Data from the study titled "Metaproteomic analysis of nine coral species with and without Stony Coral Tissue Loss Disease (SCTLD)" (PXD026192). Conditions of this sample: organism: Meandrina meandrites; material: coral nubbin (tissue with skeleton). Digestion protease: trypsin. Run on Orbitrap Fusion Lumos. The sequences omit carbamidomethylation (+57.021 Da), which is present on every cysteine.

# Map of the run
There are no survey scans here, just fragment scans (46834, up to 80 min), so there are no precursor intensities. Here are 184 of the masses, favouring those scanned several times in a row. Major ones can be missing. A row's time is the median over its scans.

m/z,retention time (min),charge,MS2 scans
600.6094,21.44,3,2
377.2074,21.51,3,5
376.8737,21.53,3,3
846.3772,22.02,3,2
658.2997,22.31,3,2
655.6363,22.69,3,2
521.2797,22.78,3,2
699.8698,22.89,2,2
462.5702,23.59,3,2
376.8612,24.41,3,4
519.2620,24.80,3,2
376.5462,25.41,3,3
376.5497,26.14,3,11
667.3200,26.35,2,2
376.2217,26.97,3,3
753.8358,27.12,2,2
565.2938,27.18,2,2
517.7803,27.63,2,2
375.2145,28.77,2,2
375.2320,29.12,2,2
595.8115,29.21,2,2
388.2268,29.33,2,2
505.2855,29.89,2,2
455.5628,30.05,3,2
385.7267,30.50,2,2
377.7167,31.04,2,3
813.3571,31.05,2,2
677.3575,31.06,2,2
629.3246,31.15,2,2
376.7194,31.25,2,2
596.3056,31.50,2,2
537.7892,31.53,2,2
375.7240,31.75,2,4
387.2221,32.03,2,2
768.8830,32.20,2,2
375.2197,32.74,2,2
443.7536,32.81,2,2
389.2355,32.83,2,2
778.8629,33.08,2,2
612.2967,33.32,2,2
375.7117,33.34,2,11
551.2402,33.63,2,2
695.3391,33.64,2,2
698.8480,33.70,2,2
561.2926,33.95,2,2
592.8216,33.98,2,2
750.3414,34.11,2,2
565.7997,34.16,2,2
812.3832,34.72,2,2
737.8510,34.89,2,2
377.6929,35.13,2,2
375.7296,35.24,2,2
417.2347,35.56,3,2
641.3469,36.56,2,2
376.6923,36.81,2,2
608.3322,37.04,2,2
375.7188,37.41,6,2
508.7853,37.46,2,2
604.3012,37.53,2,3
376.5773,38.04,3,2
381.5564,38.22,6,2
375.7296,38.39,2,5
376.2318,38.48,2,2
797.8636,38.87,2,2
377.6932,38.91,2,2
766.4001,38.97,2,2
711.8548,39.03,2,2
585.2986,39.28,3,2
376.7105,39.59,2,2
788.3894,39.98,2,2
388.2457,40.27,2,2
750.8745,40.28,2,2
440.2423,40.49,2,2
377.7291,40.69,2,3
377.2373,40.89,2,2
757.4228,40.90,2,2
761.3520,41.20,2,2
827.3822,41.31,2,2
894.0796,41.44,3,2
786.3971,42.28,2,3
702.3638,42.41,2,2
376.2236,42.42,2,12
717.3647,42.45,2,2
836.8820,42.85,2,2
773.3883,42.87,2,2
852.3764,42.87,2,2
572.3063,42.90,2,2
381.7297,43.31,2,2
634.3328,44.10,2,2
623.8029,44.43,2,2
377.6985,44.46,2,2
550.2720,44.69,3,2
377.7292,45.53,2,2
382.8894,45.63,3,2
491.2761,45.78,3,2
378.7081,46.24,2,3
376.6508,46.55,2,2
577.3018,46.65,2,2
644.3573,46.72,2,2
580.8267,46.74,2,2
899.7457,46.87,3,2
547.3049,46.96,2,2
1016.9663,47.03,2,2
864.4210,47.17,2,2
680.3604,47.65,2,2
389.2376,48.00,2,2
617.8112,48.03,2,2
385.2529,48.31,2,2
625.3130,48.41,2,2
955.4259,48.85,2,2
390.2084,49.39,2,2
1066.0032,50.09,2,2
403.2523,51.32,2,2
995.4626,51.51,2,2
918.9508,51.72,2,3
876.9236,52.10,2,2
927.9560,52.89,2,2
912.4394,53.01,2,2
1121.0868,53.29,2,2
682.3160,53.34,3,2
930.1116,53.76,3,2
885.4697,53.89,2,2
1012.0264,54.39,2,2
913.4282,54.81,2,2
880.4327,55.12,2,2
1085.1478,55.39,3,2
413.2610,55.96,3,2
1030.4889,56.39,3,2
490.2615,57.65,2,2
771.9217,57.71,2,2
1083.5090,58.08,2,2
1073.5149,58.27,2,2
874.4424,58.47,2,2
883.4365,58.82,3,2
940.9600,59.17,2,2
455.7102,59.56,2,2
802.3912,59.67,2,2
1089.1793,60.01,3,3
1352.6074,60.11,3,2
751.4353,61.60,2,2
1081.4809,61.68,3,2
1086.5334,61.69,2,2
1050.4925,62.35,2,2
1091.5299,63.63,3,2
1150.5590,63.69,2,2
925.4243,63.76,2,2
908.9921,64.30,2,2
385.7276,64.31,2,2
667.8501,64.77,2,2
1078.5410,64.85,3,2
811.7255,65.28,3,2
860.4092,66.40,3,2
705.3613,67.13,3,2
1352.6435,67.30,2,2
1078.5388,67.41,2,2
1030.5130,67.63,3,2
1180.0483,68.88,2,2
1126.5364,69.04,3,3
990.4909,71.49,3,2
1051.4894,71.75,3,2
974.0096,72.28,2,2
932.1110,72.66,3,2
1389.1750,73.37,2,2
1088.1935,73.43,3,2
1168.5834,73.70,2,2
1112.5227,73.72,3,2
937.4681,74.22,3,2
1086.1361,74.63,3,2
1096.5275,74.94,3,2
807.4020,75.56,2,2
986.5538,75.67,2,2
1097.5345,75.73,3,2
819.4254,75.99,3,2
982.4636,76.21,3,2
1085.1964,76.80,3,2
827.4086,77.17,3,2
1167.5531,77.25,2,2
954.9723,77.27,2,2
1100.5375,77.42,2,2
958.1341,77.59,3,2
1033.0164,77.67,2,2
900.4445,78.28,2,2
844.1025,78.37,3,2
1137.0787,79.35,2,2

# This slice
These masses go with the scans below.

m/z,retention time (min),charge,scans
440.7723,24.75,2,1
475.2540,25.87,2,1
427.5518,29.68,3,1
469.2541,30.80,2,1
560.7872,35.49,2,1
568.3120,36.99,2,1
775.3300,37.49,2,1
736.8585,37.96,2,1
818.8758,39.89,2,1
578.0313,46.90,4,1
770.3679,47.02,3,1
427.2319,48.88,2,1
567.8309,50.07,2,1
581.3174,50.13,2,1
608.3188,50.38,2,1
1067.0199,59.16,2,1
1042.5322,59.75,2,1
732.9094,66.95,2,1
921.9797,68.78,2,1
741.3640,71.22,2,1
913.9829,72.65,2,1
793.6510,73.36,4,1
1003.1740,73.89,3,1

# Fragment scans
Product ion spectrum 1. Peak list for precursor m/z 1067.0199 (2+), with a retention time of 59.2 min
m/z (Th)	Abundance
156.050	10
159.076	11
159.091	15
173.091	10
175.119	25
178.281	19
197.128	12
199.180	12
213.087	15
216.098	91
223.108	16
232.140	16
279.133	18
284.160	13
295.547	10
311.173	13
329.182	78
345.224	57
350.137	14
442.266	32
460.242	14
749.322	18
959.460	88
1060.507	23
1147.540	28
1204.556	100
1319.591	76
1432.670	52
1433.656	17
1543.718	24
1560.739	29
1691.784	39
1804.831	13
Top hit: TNILMQLDGSTPICEDIGR
Reliability: secure, 99%
Other contenders: nothing close
Labelled peaks: 175.119 y1, 216.098 b2, 232.140 y2, 311.173 b3-18, 329.182 b3, 345.224 y3, 442.266 b4, 749.322 y6, 959.460 y8, 1060.507 y9, 1147.540 y10, 1204.556 y11, 1319.591 y12, 1432.670 y13, 1543.718 y14-17, 1560.739 y14, 1691.784 y15

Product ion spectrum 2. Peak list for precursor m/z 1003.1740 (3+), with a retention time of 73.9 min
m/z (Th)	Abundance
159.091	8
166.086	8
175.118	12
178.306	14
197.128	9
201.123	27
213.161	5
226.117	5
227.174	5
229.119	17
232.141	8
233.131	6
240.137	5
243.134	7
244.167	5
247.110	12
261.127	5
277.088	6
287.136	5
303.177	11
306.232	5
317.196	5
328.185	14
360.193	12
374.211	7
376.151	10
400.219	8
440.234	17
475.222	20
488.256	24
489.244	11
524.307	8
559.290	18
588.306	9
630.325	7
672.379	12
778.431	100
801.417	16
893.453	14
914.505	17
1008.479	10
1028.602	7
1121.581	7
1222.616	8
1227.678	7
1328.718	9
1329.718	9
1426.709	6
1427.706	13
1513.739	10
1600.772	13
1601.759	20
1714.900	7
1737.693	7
Top hit: unknown

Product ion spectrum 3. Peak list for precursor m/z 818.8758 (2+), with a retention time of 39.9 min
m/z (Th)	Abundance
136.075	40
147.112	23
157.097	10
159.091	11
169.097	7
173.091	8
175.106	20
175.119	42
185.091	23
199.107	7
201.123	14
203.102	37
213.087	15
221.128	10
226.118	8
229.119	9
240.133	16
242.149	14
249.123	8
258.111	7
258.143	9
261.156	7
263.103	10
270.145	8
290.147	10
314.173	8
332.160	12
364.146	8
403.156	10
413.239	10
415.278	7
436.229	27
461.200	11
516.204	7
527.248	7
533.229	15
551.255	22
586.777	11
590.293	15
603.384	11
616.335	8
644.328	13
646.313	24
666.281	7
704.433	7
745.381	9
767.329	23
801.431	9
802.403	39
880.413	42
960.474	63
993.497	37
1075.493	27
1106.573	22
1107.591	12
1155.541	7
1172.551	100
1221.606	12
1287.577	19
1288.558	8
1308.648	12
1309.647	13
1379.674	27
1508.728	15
Top hit: TTFDPDGSGIINEDR
Reliability: secure, 99%
Other contenders: nothing close
Labelled peaks: 175.106 a2, 175.119 y1, 185.091 b2-18, 203.102 b2, 240.133 int. SGI-18, 258.143 int. SGI, 290.147 y2, 332.160 b3-18, 364.146 int. TFD, 461.200 int. TFDP, 516.204 y4-17, 533.229 y4, 586.777 y11(2+), 646.313 y5, 960.474 y9, 1075.493 y10, 1172.551 y11, 1287.577 y12

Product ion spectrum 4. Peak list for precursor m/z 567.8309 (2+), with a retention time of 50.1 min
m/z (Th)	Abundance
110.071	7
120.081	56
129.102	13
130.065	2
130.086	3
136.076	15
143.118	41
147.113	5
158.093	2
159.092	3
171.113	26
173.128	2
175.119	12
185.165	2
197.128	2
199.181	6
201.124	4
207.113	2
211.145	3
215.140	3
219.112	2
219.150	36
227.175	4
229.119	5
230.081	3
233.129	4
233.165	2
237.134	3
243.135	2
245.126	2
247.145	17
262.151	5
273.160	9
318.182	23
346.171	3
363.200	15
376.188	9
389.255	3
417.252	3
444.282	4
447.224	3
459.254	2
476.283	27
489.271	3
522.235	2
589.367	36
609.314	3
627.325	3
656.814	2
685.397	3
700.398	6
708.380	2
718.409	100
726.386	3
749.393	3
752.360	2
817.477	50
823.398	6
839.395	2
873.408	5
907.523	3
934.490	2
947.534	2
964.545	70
Top hit: no peptide assigned

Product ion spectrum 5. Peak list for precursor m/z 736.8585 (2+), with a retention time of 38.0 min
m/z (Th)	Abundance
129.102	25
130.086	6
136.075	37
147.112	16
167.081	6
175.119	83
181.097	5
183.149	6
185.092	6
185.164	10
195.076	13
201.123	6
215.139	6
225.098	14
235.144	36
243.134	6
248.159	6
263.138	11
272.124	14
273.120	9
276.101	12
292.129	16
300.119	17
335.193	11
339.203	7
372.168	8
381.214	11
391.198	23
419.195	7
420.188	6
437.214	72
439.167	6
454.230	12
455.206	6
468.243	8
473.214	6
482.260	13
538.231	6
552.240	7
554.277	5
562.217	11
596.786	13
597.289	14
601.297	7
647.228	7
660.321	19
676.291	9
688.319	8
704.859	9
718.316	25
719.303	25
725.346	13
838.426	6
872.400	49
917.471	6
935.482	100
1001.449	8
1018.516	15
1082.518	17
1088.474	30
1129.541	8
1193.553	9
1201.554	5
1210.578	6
Top hit: VYQM(ox)PLQDFSTK
Reliability: secure, 99%
Other contenders: nothing close
Labelled peaks: 129.102 y1-18, 130.086 y1-17, 136.075 Y immonium, 147.112 y1, 235.144 a2, 248.159 y2, 263.138 b2, 335.193 y3, 339.203 int. PLQ, 391.198 b3, 439.167 int. YQM(ox), 454.230 int. PLQD, 468.243 y8(2+), 482.260 y4, 538.231 b4, 596.786 y10-18(2+), 597.289 y5, 601.297 int. PLQDF, 704.859 parent-64(2+), 725.346 y6, 838.426 y7, 917.471 y8-18, 935.482 y8, 1018.516 y9-64, 1082.518 y9, 1193.553 y10-17, 1210.578 y10

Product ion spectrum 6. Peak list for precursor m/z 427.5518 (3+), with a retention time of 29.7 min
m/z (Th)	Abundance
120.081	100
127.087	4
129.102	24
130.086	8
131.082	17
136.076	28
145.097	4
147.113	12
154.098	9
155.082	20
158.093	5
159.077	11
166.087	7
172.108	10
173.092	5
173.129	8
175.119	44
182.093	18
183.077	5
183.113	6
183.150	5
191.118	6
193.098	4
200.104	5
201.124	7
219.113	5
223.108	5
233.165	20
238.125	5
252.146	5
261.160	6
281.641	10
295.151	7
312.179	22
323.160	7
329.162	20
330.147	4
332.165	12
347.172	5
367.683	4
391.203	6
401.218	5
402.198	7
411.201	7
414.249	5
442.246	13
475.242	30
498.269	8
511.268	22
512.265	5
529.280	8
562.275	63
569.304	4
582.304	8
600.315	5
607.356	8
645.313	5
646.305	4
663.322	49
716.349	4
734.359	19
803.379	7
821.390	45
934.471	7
Top hit: QAFLSATSYHR
Reliability: secure, 99%
Other contenders: nothing close
Labelled peaks: 120.081 F immonium, 131.082 int. SA-28, 136.076 Y immonium, 145.097 int. AT-28, 155.082 int. AT-18, 158.093 y1-17, 159.077 int. SA, 172.108 a2, 173.092 int. AT, 173.129 int. LS-28, 175.119 y1, 182.093 b2-18, 183.077 b2-17, 183.113 int. LS-18, 191.118 int. AF-28, 200.104 b2, 201.124 int. LS, 219.113 int. AF, 233.165 int. FL-28, 238.125 y3(2+), 261.160 int. FL, 281.641 y4(2+), 295.151 y2-17, 312.179 y2, 323.160 y5-18(2+), 329.162 b3-18, 330.147 b3-17, 332.165 y5(2+), 347.172 b3, 367.683 y6(2+), 402.198 y7-18(2+), 411.201 y7(2+), 442.246 b4-18, 475.242 y3, 529.280 b5-18, 562.275 y4, 600.315 b6-18, 645.313 y5-18, 663.322 y5, 716.349 y6-18, 734.359 y6, 803.379 y7-18, 821.390 y7, 934.471 y8

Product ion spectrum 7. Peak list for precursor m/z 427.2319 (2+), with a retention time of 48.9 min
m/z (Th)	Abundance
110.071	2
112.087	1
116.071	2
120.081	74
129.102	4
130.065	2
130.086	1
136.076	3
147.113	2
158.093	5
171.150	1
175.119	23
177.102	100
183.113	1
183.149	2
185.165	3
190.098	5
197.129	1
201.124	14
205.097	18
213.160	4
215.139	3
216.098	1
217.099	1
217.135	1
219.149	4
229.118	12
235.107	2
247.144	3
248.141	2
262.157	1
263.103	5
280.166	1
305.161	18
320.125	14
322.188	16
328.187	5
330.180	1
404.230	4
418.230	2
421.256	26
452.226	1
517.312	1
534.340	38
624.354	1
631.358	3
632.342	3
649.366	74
Top hit: GFDLVFR
Reliability: secure, 99%
Other contenders: nothing close
Labelled peaks: 112.087 R-17 immonium, 120.081 F immonium, 158.093 y1-17, 175.119 y1, 177.102 a2, 185.165 int. LV-28, 201.124 int. DL-28, 205.097 b2, 213.160 int. LV, 219.149 int. VF-28, 229.118 int. DL, 235.107 int. FD-28, 247.144 int. VF, 263.103 int. FD, 305.161 y2-17, 320.125 b3, 322.188 y2, 328.187 int. DLV, 404.230 y3-17, 418.230 parent-18(2+), 421.256 y3, 517.312 y4-17, 534.340 y4, 631.358 y5-18, 632.342 y5-17, 649.366 y5

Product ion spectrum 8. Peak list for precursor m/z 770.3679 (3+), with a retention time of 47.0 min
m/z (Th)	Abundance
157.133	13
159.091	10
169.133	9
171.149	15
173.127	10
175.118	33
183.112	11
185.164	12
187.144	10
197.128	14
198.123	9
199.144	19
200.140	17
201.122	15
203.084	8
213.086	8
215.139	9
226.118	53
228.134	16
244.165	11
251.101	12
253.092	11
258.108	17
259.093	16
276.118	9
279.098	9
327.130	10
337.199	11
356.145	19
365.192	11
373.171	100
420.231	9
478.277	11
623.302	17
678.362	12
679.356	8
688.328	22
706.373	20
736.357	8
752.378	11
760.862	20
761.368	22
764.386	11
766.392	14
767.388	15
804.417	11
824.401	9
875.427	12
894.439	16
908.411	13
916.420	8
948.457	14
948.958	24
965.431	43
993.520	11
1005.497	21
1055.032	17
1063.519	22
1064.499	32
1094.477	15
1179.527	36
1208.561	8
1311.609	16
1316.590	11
Top hit: GLGHLMGLDVHDVGGYPEGTER
Reliability: secure, 99%
Other contenders: nothing close
Labelled peaks: 175.118 y1, 200.140 a3, 228.134 b3, 337.199 a4, 365.192 b4, 478.277 b5, 623.302 b12(2+), 688.328 y6, 894.439 b9, 908.411 y8, 916.420 y17(2+), 965.431 y9, 993.520 b10, 1064.499 y10, 1179.527 y11, 1316.590 y12

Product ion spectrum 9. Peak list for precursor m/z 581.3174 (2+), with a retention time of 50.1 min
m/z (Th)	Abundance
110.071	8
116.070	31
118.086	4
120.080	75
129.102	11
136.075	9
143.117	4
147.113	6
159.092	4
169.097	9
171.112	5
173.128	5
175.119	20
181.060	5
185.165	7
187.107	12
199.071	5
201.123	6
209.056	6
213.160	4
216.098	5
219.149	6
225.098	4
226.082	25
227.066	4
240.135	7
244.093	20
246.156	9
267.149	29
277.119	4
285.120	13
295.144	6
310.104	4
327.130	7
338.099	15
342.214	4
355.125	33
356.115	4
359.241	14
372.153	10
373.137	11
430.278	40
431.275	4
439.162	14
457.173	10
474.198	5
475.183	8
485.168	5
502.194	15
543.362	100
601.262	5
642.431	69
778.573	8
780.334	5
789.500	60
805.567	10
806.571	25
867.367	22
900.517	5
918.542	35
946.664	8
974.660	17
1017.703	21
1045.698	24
Top hit: ENEFVLALAR
Reliability: secure, 99%
Other contenders: nothing close
Labelled peaks: 120.080 F immonium, 175.119 y1, 185.165 int. VL-28, 213.160 int. VL, 216.098 a2, 226.082 b2-18, 227.066 b2-17, 244.093 b2, 246.156 y2, 277.119 int. EF, 342.214 y3-17, 355.125 b3-18, 359.241 y3, 373.137 b3, 430.278 y4, 502.194 b4-18, 543.362 y5, 601.262 b5-18, 642.431 y6, 789.500 y7, 918.542 y8

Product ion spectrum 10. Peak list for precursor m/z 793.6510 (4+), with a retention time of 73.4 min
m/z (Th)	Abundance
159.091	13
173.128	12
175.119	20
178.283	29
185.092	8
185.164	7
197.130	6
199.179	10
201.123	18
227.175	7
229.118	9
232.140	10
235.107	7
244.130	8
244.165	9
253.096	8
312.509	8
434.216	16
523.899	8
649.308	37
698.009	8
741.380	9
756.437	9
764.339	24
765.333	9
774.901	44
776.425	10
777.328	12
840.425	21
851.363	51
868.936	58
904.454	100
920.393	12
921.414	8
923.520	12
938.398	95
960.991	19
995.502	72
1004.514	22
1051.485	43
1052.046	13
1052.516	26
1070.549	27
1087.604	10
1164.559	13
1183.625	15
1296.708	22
Top hit: IRAETIAAEDILHDMGAISIISSDSQAMGR
Reliability: secure, 99%
Other contenders: nothing close
Labelled peaks: 173.128 int. IS-28, 175.119 y1, 199.179 int. IL-28, 201.123 int. IS, 227.175 int. IL, 229.118 int. DI, 232.140 y2, 434.216 y4, 649.308 y6, 764.339 y7, 774.901 b14(2+), 840.425 b15(2+), 851.363 y8, 868.936 b16(2+), 904.454 b17(2+), 920.393 y9-18, 938.398 y9, 960.991 b18(2+), 995.502 b19-18(2+), 1004.514 b19(2+), 1051.485 y10, 1052.046 b20-18(2+), 1052.516 b10-18, 1070.549 b10, 1164.559 y11, 1183.625 b11, 1296.708 b12

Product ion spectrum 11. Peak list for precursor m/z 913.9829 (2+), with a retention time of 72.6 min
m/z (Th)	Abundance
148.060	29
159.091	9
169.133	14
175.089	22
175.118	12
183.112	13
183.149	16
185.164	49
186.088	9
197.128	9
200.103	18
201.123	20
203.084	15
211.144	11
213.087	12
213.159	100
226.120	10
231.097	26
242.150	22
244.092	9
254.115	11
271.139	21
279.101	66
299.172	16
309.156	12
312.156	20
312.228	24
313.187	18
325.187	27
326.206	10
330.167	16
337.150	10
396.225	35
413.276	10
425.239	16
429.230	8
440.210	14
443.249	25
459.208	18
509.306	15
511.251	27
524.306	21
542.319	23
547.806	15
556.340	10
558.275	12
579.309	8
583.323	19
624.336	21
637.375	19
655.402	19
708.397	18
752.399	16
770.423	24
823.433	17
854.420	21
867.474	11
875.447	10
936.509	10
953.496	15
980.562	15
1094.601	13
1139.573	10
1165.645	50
Top hit: VIVTEIDPINALQAAME
Reliability: uncertain, 50%
Other contenders: VLVTEIDPINALQAAME, uncertain, 50%
I/L variants: identical fragment masses.
Labelled peaks (first sequence): 148.060 y1, 185.164 a2, 213.159 b2, 271.139 int. QAA, 279.101 y2, 299.172 int. INA, 312.156 int. VTE-18, 312.228 b3, 313.187 int. ALQ, 325.187 int. PIN, 330.167 int. VTE, 396.225 int. PINA, 413.276 b4, 440.210 int. DPIN, 443.249 int. IVTE, 459.208 int. TEID, 509.306 int. PINAL, 524.306 b5-18, 542.319 b5, 655.402 b6, 770.423 b7, 867.474 b8, 980.562 b9, 1094.601 b10, 1165.645 b11

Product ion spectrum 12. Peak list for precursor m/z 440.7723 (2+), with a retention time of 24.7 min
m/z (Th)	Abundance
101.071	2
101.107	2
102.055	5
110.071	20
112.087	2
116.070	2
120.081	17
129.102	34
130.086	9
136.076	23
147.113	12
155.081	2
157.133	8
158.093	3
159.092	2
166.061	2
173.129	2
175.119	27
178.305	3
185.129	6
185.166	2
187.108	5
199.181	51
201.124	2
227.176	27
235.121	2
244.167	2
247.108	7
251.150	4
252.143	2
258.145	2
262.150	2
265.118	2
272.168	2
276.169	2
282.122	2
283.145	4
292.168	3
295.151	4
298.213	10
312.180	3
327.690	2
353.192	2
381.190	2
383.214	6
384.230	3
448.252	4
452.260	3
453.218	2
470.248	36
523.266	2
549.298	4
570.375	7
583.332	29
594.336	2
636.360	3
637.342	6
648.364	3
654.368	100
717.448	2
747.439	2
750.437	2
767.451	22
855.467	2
Top hit: ILALSAHR
Reliability: secure, 99%
Other contenders: nothing close
Labelled peaks: 110.071 H immonium, 112.087 R-17 immonium, 157.133 int. LA-28, 158.093 y1-17, 173.129 int. LS-28, 175.119 y1, 185.129 int. LA, 199.181 a2, 201.124 int. LS, 227.176 b2, 292.168 y5(2+), 295.151 y2-17, 298.213 b3, 312.180 y2, 327.690 y6(2+), 383.214 y3, 384.230 y7(2+), 453.218 y4-17, 470.248 y4, 583.332 y5, 636.360 y6-18, 637.342 y6-17, 654.368 y6, 767.451 y7

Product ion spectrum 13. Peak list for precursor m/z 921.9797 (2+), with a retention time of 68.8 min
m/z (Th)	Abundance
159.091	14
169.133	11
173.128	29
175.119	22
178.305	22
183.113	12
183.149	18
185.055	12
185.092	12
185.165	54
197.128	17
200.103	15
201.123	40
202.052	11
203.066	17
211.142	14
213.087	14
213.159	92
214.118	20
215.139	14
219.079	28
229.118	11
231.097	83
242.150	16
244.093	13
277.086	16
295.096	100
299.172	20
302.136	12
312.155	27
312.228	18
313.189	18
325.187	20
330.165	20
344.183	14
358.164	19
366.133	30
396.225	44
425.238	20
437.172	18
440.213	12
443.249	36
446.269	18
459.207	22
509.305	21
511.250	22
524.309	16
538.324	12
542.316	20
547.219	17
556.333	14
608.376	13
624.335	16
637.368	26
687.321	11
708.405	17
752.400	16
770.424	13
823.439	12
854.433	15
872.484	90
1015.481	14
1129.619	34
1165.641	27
Top hit: VIVTEIDPINALQAAM(ox)E
Reliability: uncertain, 50%
Other contenders: VLVTEIDPINALQAAM(ox)E, uncertain, 50%
I/L variants: identical fragment masses.
Labelled peaks (first sequence): 185.165 a2, 213.159 b2, 231.097 y2-64, 277.086 y2-18, 295.096 y2, 299.172 int. INA, 302.136 y3-64, 312.155 int. VTE-18, 312.228 b3, 313.189 int. ALQ, 325.187 int. PIN, 330.165 int. VTE, 344.183 int. TEI, 366.133 y3, 396.225 int. PINA, 437.172 y4, 440.213 int. DPIN, 443.249 int. IVTE, 459.207 int. TEID, 509.305 int. PINAL, 524.309 b5-18, 542.316 b5, 547.219 y5-18, 637.368 int. PINALQ, 770.424 b7, 1165.641 b11

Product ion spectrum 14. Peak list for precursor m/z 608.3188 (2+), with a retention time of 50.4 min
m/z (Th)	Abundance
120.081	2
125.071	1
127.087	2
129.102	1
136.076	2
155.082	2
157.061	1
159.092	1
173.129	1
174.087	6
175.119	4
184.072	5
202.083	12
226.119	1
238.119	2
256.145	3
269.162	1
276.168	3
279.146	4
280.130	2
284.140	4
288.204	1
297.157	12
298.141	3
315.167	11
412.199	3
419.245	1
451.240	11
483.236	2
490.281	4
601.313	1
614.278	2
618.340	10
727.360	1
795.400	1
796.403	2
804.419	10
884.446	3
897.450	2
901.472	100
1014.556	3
Top hit: NSIPWQAMLR
Reliability: secure, 99%
Other contenders: nothing close
Labelled peaks: 159.092 W immonium, 174.087 a2, 175.119 y1, 184.072 b2-18, 202.083 b2, 256.145 int. PW-28, 284.140 int. PW, 288.204 y2, 297.157 b3-18, 298.141 b3-17, 315.167 b3, 412.199 int. PWQ, 419.245 y3, 451.240 y7(2+), 483.236 int. PWQA, 490.281 y4, 601.313 y5-17, 614.278 int. PWQAM, 618.340 y5, 727.360 int. PWQAML, 804.419 y6, 884.446 y7-17, 901.472 y7, 1014.556 y8

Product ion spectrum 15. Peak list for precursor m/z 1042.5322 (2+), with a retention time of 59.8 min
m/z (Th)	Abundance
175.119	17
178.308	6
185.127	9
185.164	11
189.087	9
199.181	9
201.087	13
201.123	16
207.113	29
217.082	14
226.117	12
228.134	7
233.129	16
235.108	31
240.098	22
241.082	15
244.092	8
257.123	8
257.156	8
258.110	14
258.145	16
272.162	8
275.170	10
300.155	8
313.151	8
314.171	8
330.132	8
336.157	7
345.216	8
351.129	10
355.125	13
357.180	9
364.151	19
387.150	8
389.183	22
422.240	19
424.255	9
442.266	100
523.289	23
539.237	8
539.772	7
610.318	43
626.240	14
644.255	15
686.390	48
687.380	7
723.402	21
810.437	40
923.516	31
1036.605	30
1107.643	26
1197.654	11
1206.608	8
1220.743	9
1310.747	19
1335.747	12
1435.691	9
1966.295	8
Top hit: YAEEQQDLALLSISTFQK
Reliability: secure, 99%
Other contenders: nothing close
Labelled peaks: 207.113 a2, 235.108 b2, 258.145 y2-17, 275.170 y2, 300.155 int. DLA, 330.132 int. AEE, 336.157 a3, 364.151 b3, 387.150 int. EEQ, 422.240 y3, 523.289 y4, 610.318 y5, 723.402 y6, 810.437 y7, 923.516 y8, 1036.605 y9, 1107.643 y10, 1335.747 y12

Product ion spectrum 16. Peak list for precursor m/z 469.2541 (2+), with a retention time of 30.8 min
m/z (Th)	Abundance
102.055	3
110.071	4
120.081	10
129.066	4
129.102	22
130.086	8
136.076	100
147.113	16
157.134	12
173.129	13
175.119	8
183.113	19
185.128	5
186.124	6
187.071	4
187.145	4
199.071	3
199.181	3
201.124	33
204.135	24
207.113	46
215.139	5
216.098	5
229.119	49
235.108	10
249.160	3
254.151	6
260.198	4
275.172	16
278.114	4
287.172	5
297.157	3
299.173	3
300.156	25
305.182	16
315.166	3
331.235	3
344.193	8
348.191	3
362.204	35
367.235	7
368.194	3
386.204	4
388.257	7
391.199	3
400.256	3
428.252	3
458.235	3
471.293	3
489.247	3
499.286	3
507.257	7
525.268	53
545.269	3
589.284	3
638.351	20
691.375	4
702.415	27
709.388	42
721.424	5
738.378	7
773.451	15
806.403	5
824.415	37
Top hit: LDALYGTGK
Reliability: secure, 99%
Other contenders: nothing close
Labelled peaks: 129.102 y1-18, 130.086 y1-17, 136.076 Y immonium, 147.113 y1, 157.134 int. AL-28, 185.128 int. AL, 186.124 y2-18, 187.071 int. DA, 201.124 a2, 204.135 y2, 216.098 int. GTG, 229.119 b2, 287.172 y3-18, 300.156 b3, 305.182 y3, 344.193 y4-18, 348.191 int. ALY, 362.204 y4, 507.257 y5-18, 525.268 y5, 638.351 y6, 691.375 y7-18, 709.388 y7, 806.403 y8-18, 824.415 y8

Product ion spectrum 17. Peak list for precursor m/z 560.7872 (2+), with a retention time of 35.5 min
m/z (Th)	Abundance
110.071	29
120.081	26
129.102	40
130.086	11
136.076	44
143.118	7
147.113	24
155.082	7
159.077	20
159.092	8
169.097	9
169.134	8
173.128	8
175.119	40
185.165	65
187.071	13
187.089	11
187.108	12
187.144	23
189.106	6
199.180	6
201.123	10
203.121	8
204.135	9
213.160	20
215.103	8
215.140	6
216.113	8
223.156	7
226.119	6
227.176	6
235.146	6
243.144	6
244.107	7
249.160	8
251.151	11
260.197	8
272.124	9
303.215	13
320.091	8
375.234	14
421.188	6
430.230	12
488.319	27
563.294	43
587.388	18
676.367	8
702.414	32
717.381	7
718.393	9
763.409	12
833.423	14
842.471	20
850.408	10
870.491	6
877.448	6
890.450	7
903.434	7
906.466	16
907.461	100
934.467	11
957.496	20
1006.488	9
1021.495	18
Top hit: VDGM(ox)DVLTVR
Reliability: secure, 99%
Other contenders: nothing close
Labelled peaks: 175.119 y1, 187.108 a2, 215.103 b2, 272.124 b3, 375.234 y3, 488.319 y4, 587.388 y5, 702.414 y6, 842.471 y8-64, 906.466 y8, 957.496 y9-64, 1021.495 y9

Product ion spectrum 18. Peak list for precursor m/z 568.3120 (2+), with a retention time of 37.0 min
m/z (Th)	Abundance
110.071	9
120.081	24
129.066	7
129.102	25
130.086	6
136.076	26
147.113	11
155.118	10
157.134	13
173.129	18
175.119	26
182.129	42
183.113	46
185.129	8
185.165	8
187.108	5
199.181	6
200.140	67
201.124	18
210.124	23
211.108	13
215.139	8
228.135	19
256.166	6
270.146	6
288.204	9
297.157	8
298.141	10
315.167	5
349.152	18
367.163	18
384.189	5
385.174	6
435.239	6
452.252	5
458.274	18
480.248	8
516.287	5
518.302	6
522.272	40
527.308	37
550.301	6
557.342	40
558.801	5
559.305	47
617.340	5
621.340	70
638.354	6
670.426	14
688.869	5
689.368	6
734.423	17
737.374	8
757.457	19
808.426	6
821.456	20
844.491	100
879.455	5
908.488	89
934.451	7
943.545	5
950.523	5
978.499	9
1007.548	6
Top hit: QVSSIVSM(ox)LR
Reliability: secure, 99%
Other contenders: nothing close
Labelled peaks: 173.129 int. SI-28, 175.119 y1, 183.113 int. SI-18, 187.108 int. VS, 200.140 a2, 201.124 int. SI, 210.124 b2-18, 211.108 b2-17, 228.135 b2, 288.204 y2, 297.157 b3-18, 298.141 b3-17, 315.167 b3, 384.189 b4-18, 385.174 b4-17, 435.239 y3, 458.274 y4-64, 522.272 y4, 557.342 y5-64, 559.305 parent-18(2+), 621.340 y5, 670.426 y6-64, 734.423 y6, 757.457 y7-64, 821.456 y7, 844.491 y8-64, 908.488 y8, 1007.548 y9

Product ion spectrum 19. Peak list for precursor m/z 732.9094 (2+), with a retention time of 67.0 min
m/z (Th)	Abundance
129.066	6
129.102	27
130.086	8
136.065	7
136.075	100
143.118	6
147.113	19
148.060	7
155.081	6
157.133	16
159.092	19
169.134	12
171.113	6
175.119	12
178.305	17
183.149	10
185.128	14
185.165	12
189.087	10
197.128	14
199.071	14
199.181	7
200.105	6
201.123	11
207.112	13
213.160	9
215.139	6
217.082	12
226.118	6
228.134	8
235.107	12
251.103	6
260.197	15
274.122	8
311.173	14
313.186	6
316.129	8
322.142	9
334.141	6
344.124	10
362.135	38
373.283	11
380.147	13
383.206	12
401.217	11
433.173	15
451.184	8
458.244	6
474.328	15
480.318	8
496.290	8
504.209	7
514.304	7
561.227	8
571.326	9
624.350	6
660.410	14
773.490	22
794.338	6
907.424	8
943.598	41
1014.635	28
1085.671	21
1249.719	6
Top hit: DTYAAGLLWTIIK
Reliability: secure, 99%
Other contenders: nothing close
Labelled peaks: 129.066 int. AG, 129.102 y1-18, 130.086 y1-17, 136.075 Y immonium, 143.118 int. GL-28, 147.113 y1, 159.092 W immonium, 171.113 int. GL, 189.087 a2, 197.128 int. TI-18, 199.071 b2-18, 200.105 int. AAG, 207.112 int. YA-28, 215.139 int. TI, 217.082 b2, 235.107 int. YA, 260.197 y2, 313.186 int. AAGL, 362.135 b3-18, 373.283 y3, 380.147 b3, 383.206 int. LWT-18, 401.217 int. LWT, 433.173 b4-18, 451.184 b4, 474.328 y4, 504.209 b5-18, 514.304 int. LLWT, 561.227 b6-18, 660.410 y5, 773.490 y6, 943.598 y8, 1014.635 y9, 1085.671 y10

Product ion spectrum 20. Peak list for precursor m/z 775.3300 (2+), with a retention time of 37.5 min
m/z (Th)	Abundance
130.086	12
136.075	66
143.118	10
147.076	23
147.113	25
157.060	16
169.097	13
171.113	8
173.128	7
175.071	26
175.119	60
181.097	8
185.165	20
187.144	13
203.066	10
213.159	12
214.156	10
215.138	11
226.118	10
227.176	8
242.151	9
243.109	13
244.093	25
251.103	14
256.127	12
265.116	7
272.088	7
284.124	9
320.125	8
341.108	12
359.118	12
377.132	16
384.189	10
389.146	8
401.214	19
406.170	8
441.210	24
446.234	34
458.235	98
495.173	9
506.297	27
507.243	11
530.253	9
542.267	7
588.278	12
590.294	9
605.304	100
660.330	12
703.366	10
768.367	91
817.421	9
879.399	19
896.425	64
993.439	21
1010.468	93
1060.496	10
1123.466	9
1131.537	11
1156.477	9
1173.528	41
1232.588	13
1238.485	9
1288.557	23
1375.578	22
Top hit: SSSDYNQYFGPER
Reliability: secure, 99%
Other contenders: nothing close
Labelled peaks: 136.075 Y immonium, 147.076 a2, 157.060 b2-18, 175.071 b2, 175.119 y1, 203.066 int. SD, 243.109 int. NQ, 244.093 b3-18, 284.124 int. GPE, 359.118 b4-18, 377.132 b4, 384.189 y3-17, 401.214 y3, 406.170 int. YNQ, 441.210 y4-17, 458.235 y4, 588.278 y5-17, 605.304 y5, 768.367 y6, 879.399 y7-17, 896.425 y7, 993.439 y8-17, 1010.468 y8, 1173.528 y9, 1288.557 y10, 1375.578 y11

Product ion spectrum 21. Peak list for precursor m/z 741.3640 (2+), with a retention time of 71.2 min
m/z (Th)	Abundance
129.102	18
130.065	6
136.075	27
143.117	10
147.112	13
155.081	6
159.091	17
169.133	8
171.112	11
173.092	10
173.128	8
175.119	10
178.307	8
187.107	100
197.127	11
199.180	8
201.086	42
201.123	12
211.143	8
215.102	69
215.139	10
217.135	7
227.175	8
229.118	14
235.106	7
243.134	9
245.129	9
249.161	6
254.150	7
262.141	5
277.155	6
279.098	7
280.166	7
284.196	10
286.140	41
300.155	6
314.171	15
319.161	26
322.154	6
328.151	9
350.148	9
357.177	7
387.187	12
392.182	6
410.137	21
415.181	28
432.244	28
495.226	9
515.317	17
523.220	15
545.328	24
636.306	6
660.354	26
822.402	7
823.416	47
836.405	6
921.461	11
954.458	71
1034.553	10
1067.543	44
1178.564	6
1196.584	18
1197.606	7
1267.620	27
Top hit: DVAEIMYDILGDK
Reliability: secure, 99%
Other contenders: nothing close
Labelled peaks: 129.102 y1-18, 136.075 Y immonium, 143.117 int. VA-28, 147.112 y1, 171.112 int. VA, 173.092 int. AE-28, 187.107 a2, 199.180 int. IL-28, 201.086 int. AE, 201.123 int. DI-28, 215.102 b2, 215.139 int. EI-28, 217.135 int. IM-28, 227.175 int. IL, 229.118 int. DI, 243.134 int. EI, 245.129 int. IM, 262.141 y2, 279.098 int. YD, 284.196 int. ILG, 286.140 b3, 300.155 int. VAE, 314.171 int. AEI, 319.161 y3, 387.187 a4, 392.182 int. YDI, 410.137 int. MYD, 415.181 b4, 432.244 y4, 523.220 int. IMYD, 545.328 y5, 660.354 y6, 823.416 y7, 954.458 y8, 1067.543 y9, 1178.564 y10-18, 1196.584 y10, 1267.620 y11

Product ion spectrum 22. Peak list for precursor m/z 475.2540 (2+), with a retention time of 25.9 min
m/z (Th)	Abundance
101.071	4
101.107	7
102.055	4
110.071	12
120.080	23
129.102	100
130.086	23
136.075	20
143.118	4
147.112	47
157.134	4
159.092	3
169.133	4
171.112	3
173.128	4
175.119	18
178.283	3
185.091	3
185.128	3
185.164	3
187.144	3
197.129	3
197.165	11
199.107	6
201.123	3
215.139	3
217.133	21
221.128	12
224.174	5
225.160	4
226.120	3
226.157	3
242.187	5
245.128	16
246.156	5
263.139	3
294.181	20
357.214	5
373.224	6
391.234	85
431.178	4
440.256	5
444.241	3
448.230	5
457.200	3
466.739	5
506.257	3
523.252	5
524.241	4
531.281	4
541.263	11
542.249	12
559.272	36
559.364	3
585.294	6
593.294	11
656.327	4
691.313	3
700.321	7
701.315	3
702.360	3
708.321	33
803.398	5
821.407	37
Top hit: KLDSDPFK
Reliability: secure, 99%
Other contenders: nothing close
Labelled peaks: 101.107 a1, 120.080 F immonium, 129.102 y1-18, 130.086 y1-17, 147.112 y1, 217.133 int. PF-28, 224.174 b2-18, 225.160 b2-17, 242.187 b2, 245.128 int. PF, 294.181 y2, 357.214 b3, 373.224 y3-18, 391.234 y3, 431.178 int. LDSD, 444.241 b4, 466.739 parent-17(2+), 506.257 y4, 531.281 a5, 541.263 b5-18, 542.249 b5-17, 559.272 b5, 593.294 y5, 656.327 b6, 708.321 y6, 803.398 b7, 821.407 y7

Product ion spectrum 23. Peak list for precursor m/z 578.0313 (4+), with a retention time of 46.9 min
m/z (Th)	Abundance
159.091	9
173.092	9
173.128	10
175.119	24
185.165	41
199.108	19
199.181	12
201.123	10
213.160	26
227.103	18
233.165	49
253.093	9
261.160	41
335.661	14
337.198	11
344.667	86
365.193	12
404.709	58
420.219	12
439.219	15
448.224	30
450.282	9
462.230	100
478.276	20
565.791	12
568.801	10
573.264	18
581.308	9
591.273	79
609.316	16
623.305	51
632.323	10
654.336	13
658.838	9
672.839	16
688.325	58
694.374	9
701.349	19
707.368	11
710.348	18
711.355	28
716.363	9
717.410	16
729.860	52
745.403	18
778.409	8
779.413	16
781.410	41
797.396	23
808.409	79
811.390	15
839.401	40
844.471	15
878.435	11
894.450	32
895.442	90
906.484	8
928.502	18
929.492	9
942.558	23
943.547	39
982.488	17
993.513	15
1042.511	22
The same neutral mass as scan 8, at another charge and at about the same time. Recurring here: scan 8's b4, b5, b9, b10, b12(2+), y1 and y6.
Top hit: GLGHLMGLDVHDVGGYPEGTER
Reliability: secure, 99%
Other contenders: nothing close
Labelled peaks: 175.119 y1, 335.661 y6-18(2+), 337.198 a4, 344.667 y6(2+), 365.193 b4, 450.282 a5, 462.230 y4, 478.276 b5, 565.791 b11(2+), 573.264 y5-18, 591.273 y5, 609.316 b6, 623.305 b12(2+), 672.839 b13(2+), 688.325 y6, 701.349 b14(2+), 729.860 b15(2+), 811.390 b16(2+), 894.450 b9, 993.513 b10

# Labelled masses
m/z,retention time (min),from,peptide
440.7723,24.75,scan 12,ILALSAHR
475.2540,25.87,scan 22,KLDSDPFK
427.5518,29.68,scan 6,QAFLSATSYHR
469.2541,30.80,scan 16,LDALYGTGK
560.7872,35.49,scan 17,VDGM(ox)DVLTVR
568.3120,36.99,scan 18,QVSSIVSM(ox)LR
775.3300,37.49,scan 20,SSSDYNQYFGPER
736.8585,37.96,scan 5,VYQM(ox)PLQDFSTK
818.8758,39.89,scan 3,TTFDPDGSGIINEDR
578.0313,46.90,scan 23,GLGHLMGLDVHDVGGYPEGTER
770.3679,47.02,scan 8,GLGHLMGLDVHDVGGYPEGTER
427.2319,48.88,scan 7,GFDLVFR
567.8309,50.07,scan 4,unknown
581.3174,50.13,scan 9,ENEFVLALAR
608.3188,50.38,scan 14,NSIPWQAMLR
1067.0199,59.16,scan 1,TNILMQLDGSTPICEDIGR
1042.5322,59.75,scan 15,YAEEQQDLALLSISTFQK
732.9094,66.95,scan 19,DTYAAGLLWTIIK
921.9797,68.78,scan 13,VIVTEIDPINALQAAM(ox)E (I or L uncertain)
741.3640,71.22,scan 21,DVAEIMYDILGDK
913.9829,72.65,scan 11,VIVTEIDPINALQAAME (I or L uncertain)
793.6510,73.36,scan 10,IRAETIAAEDILHDMGAISIISSDSQAMGR
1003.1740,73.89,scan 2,unknown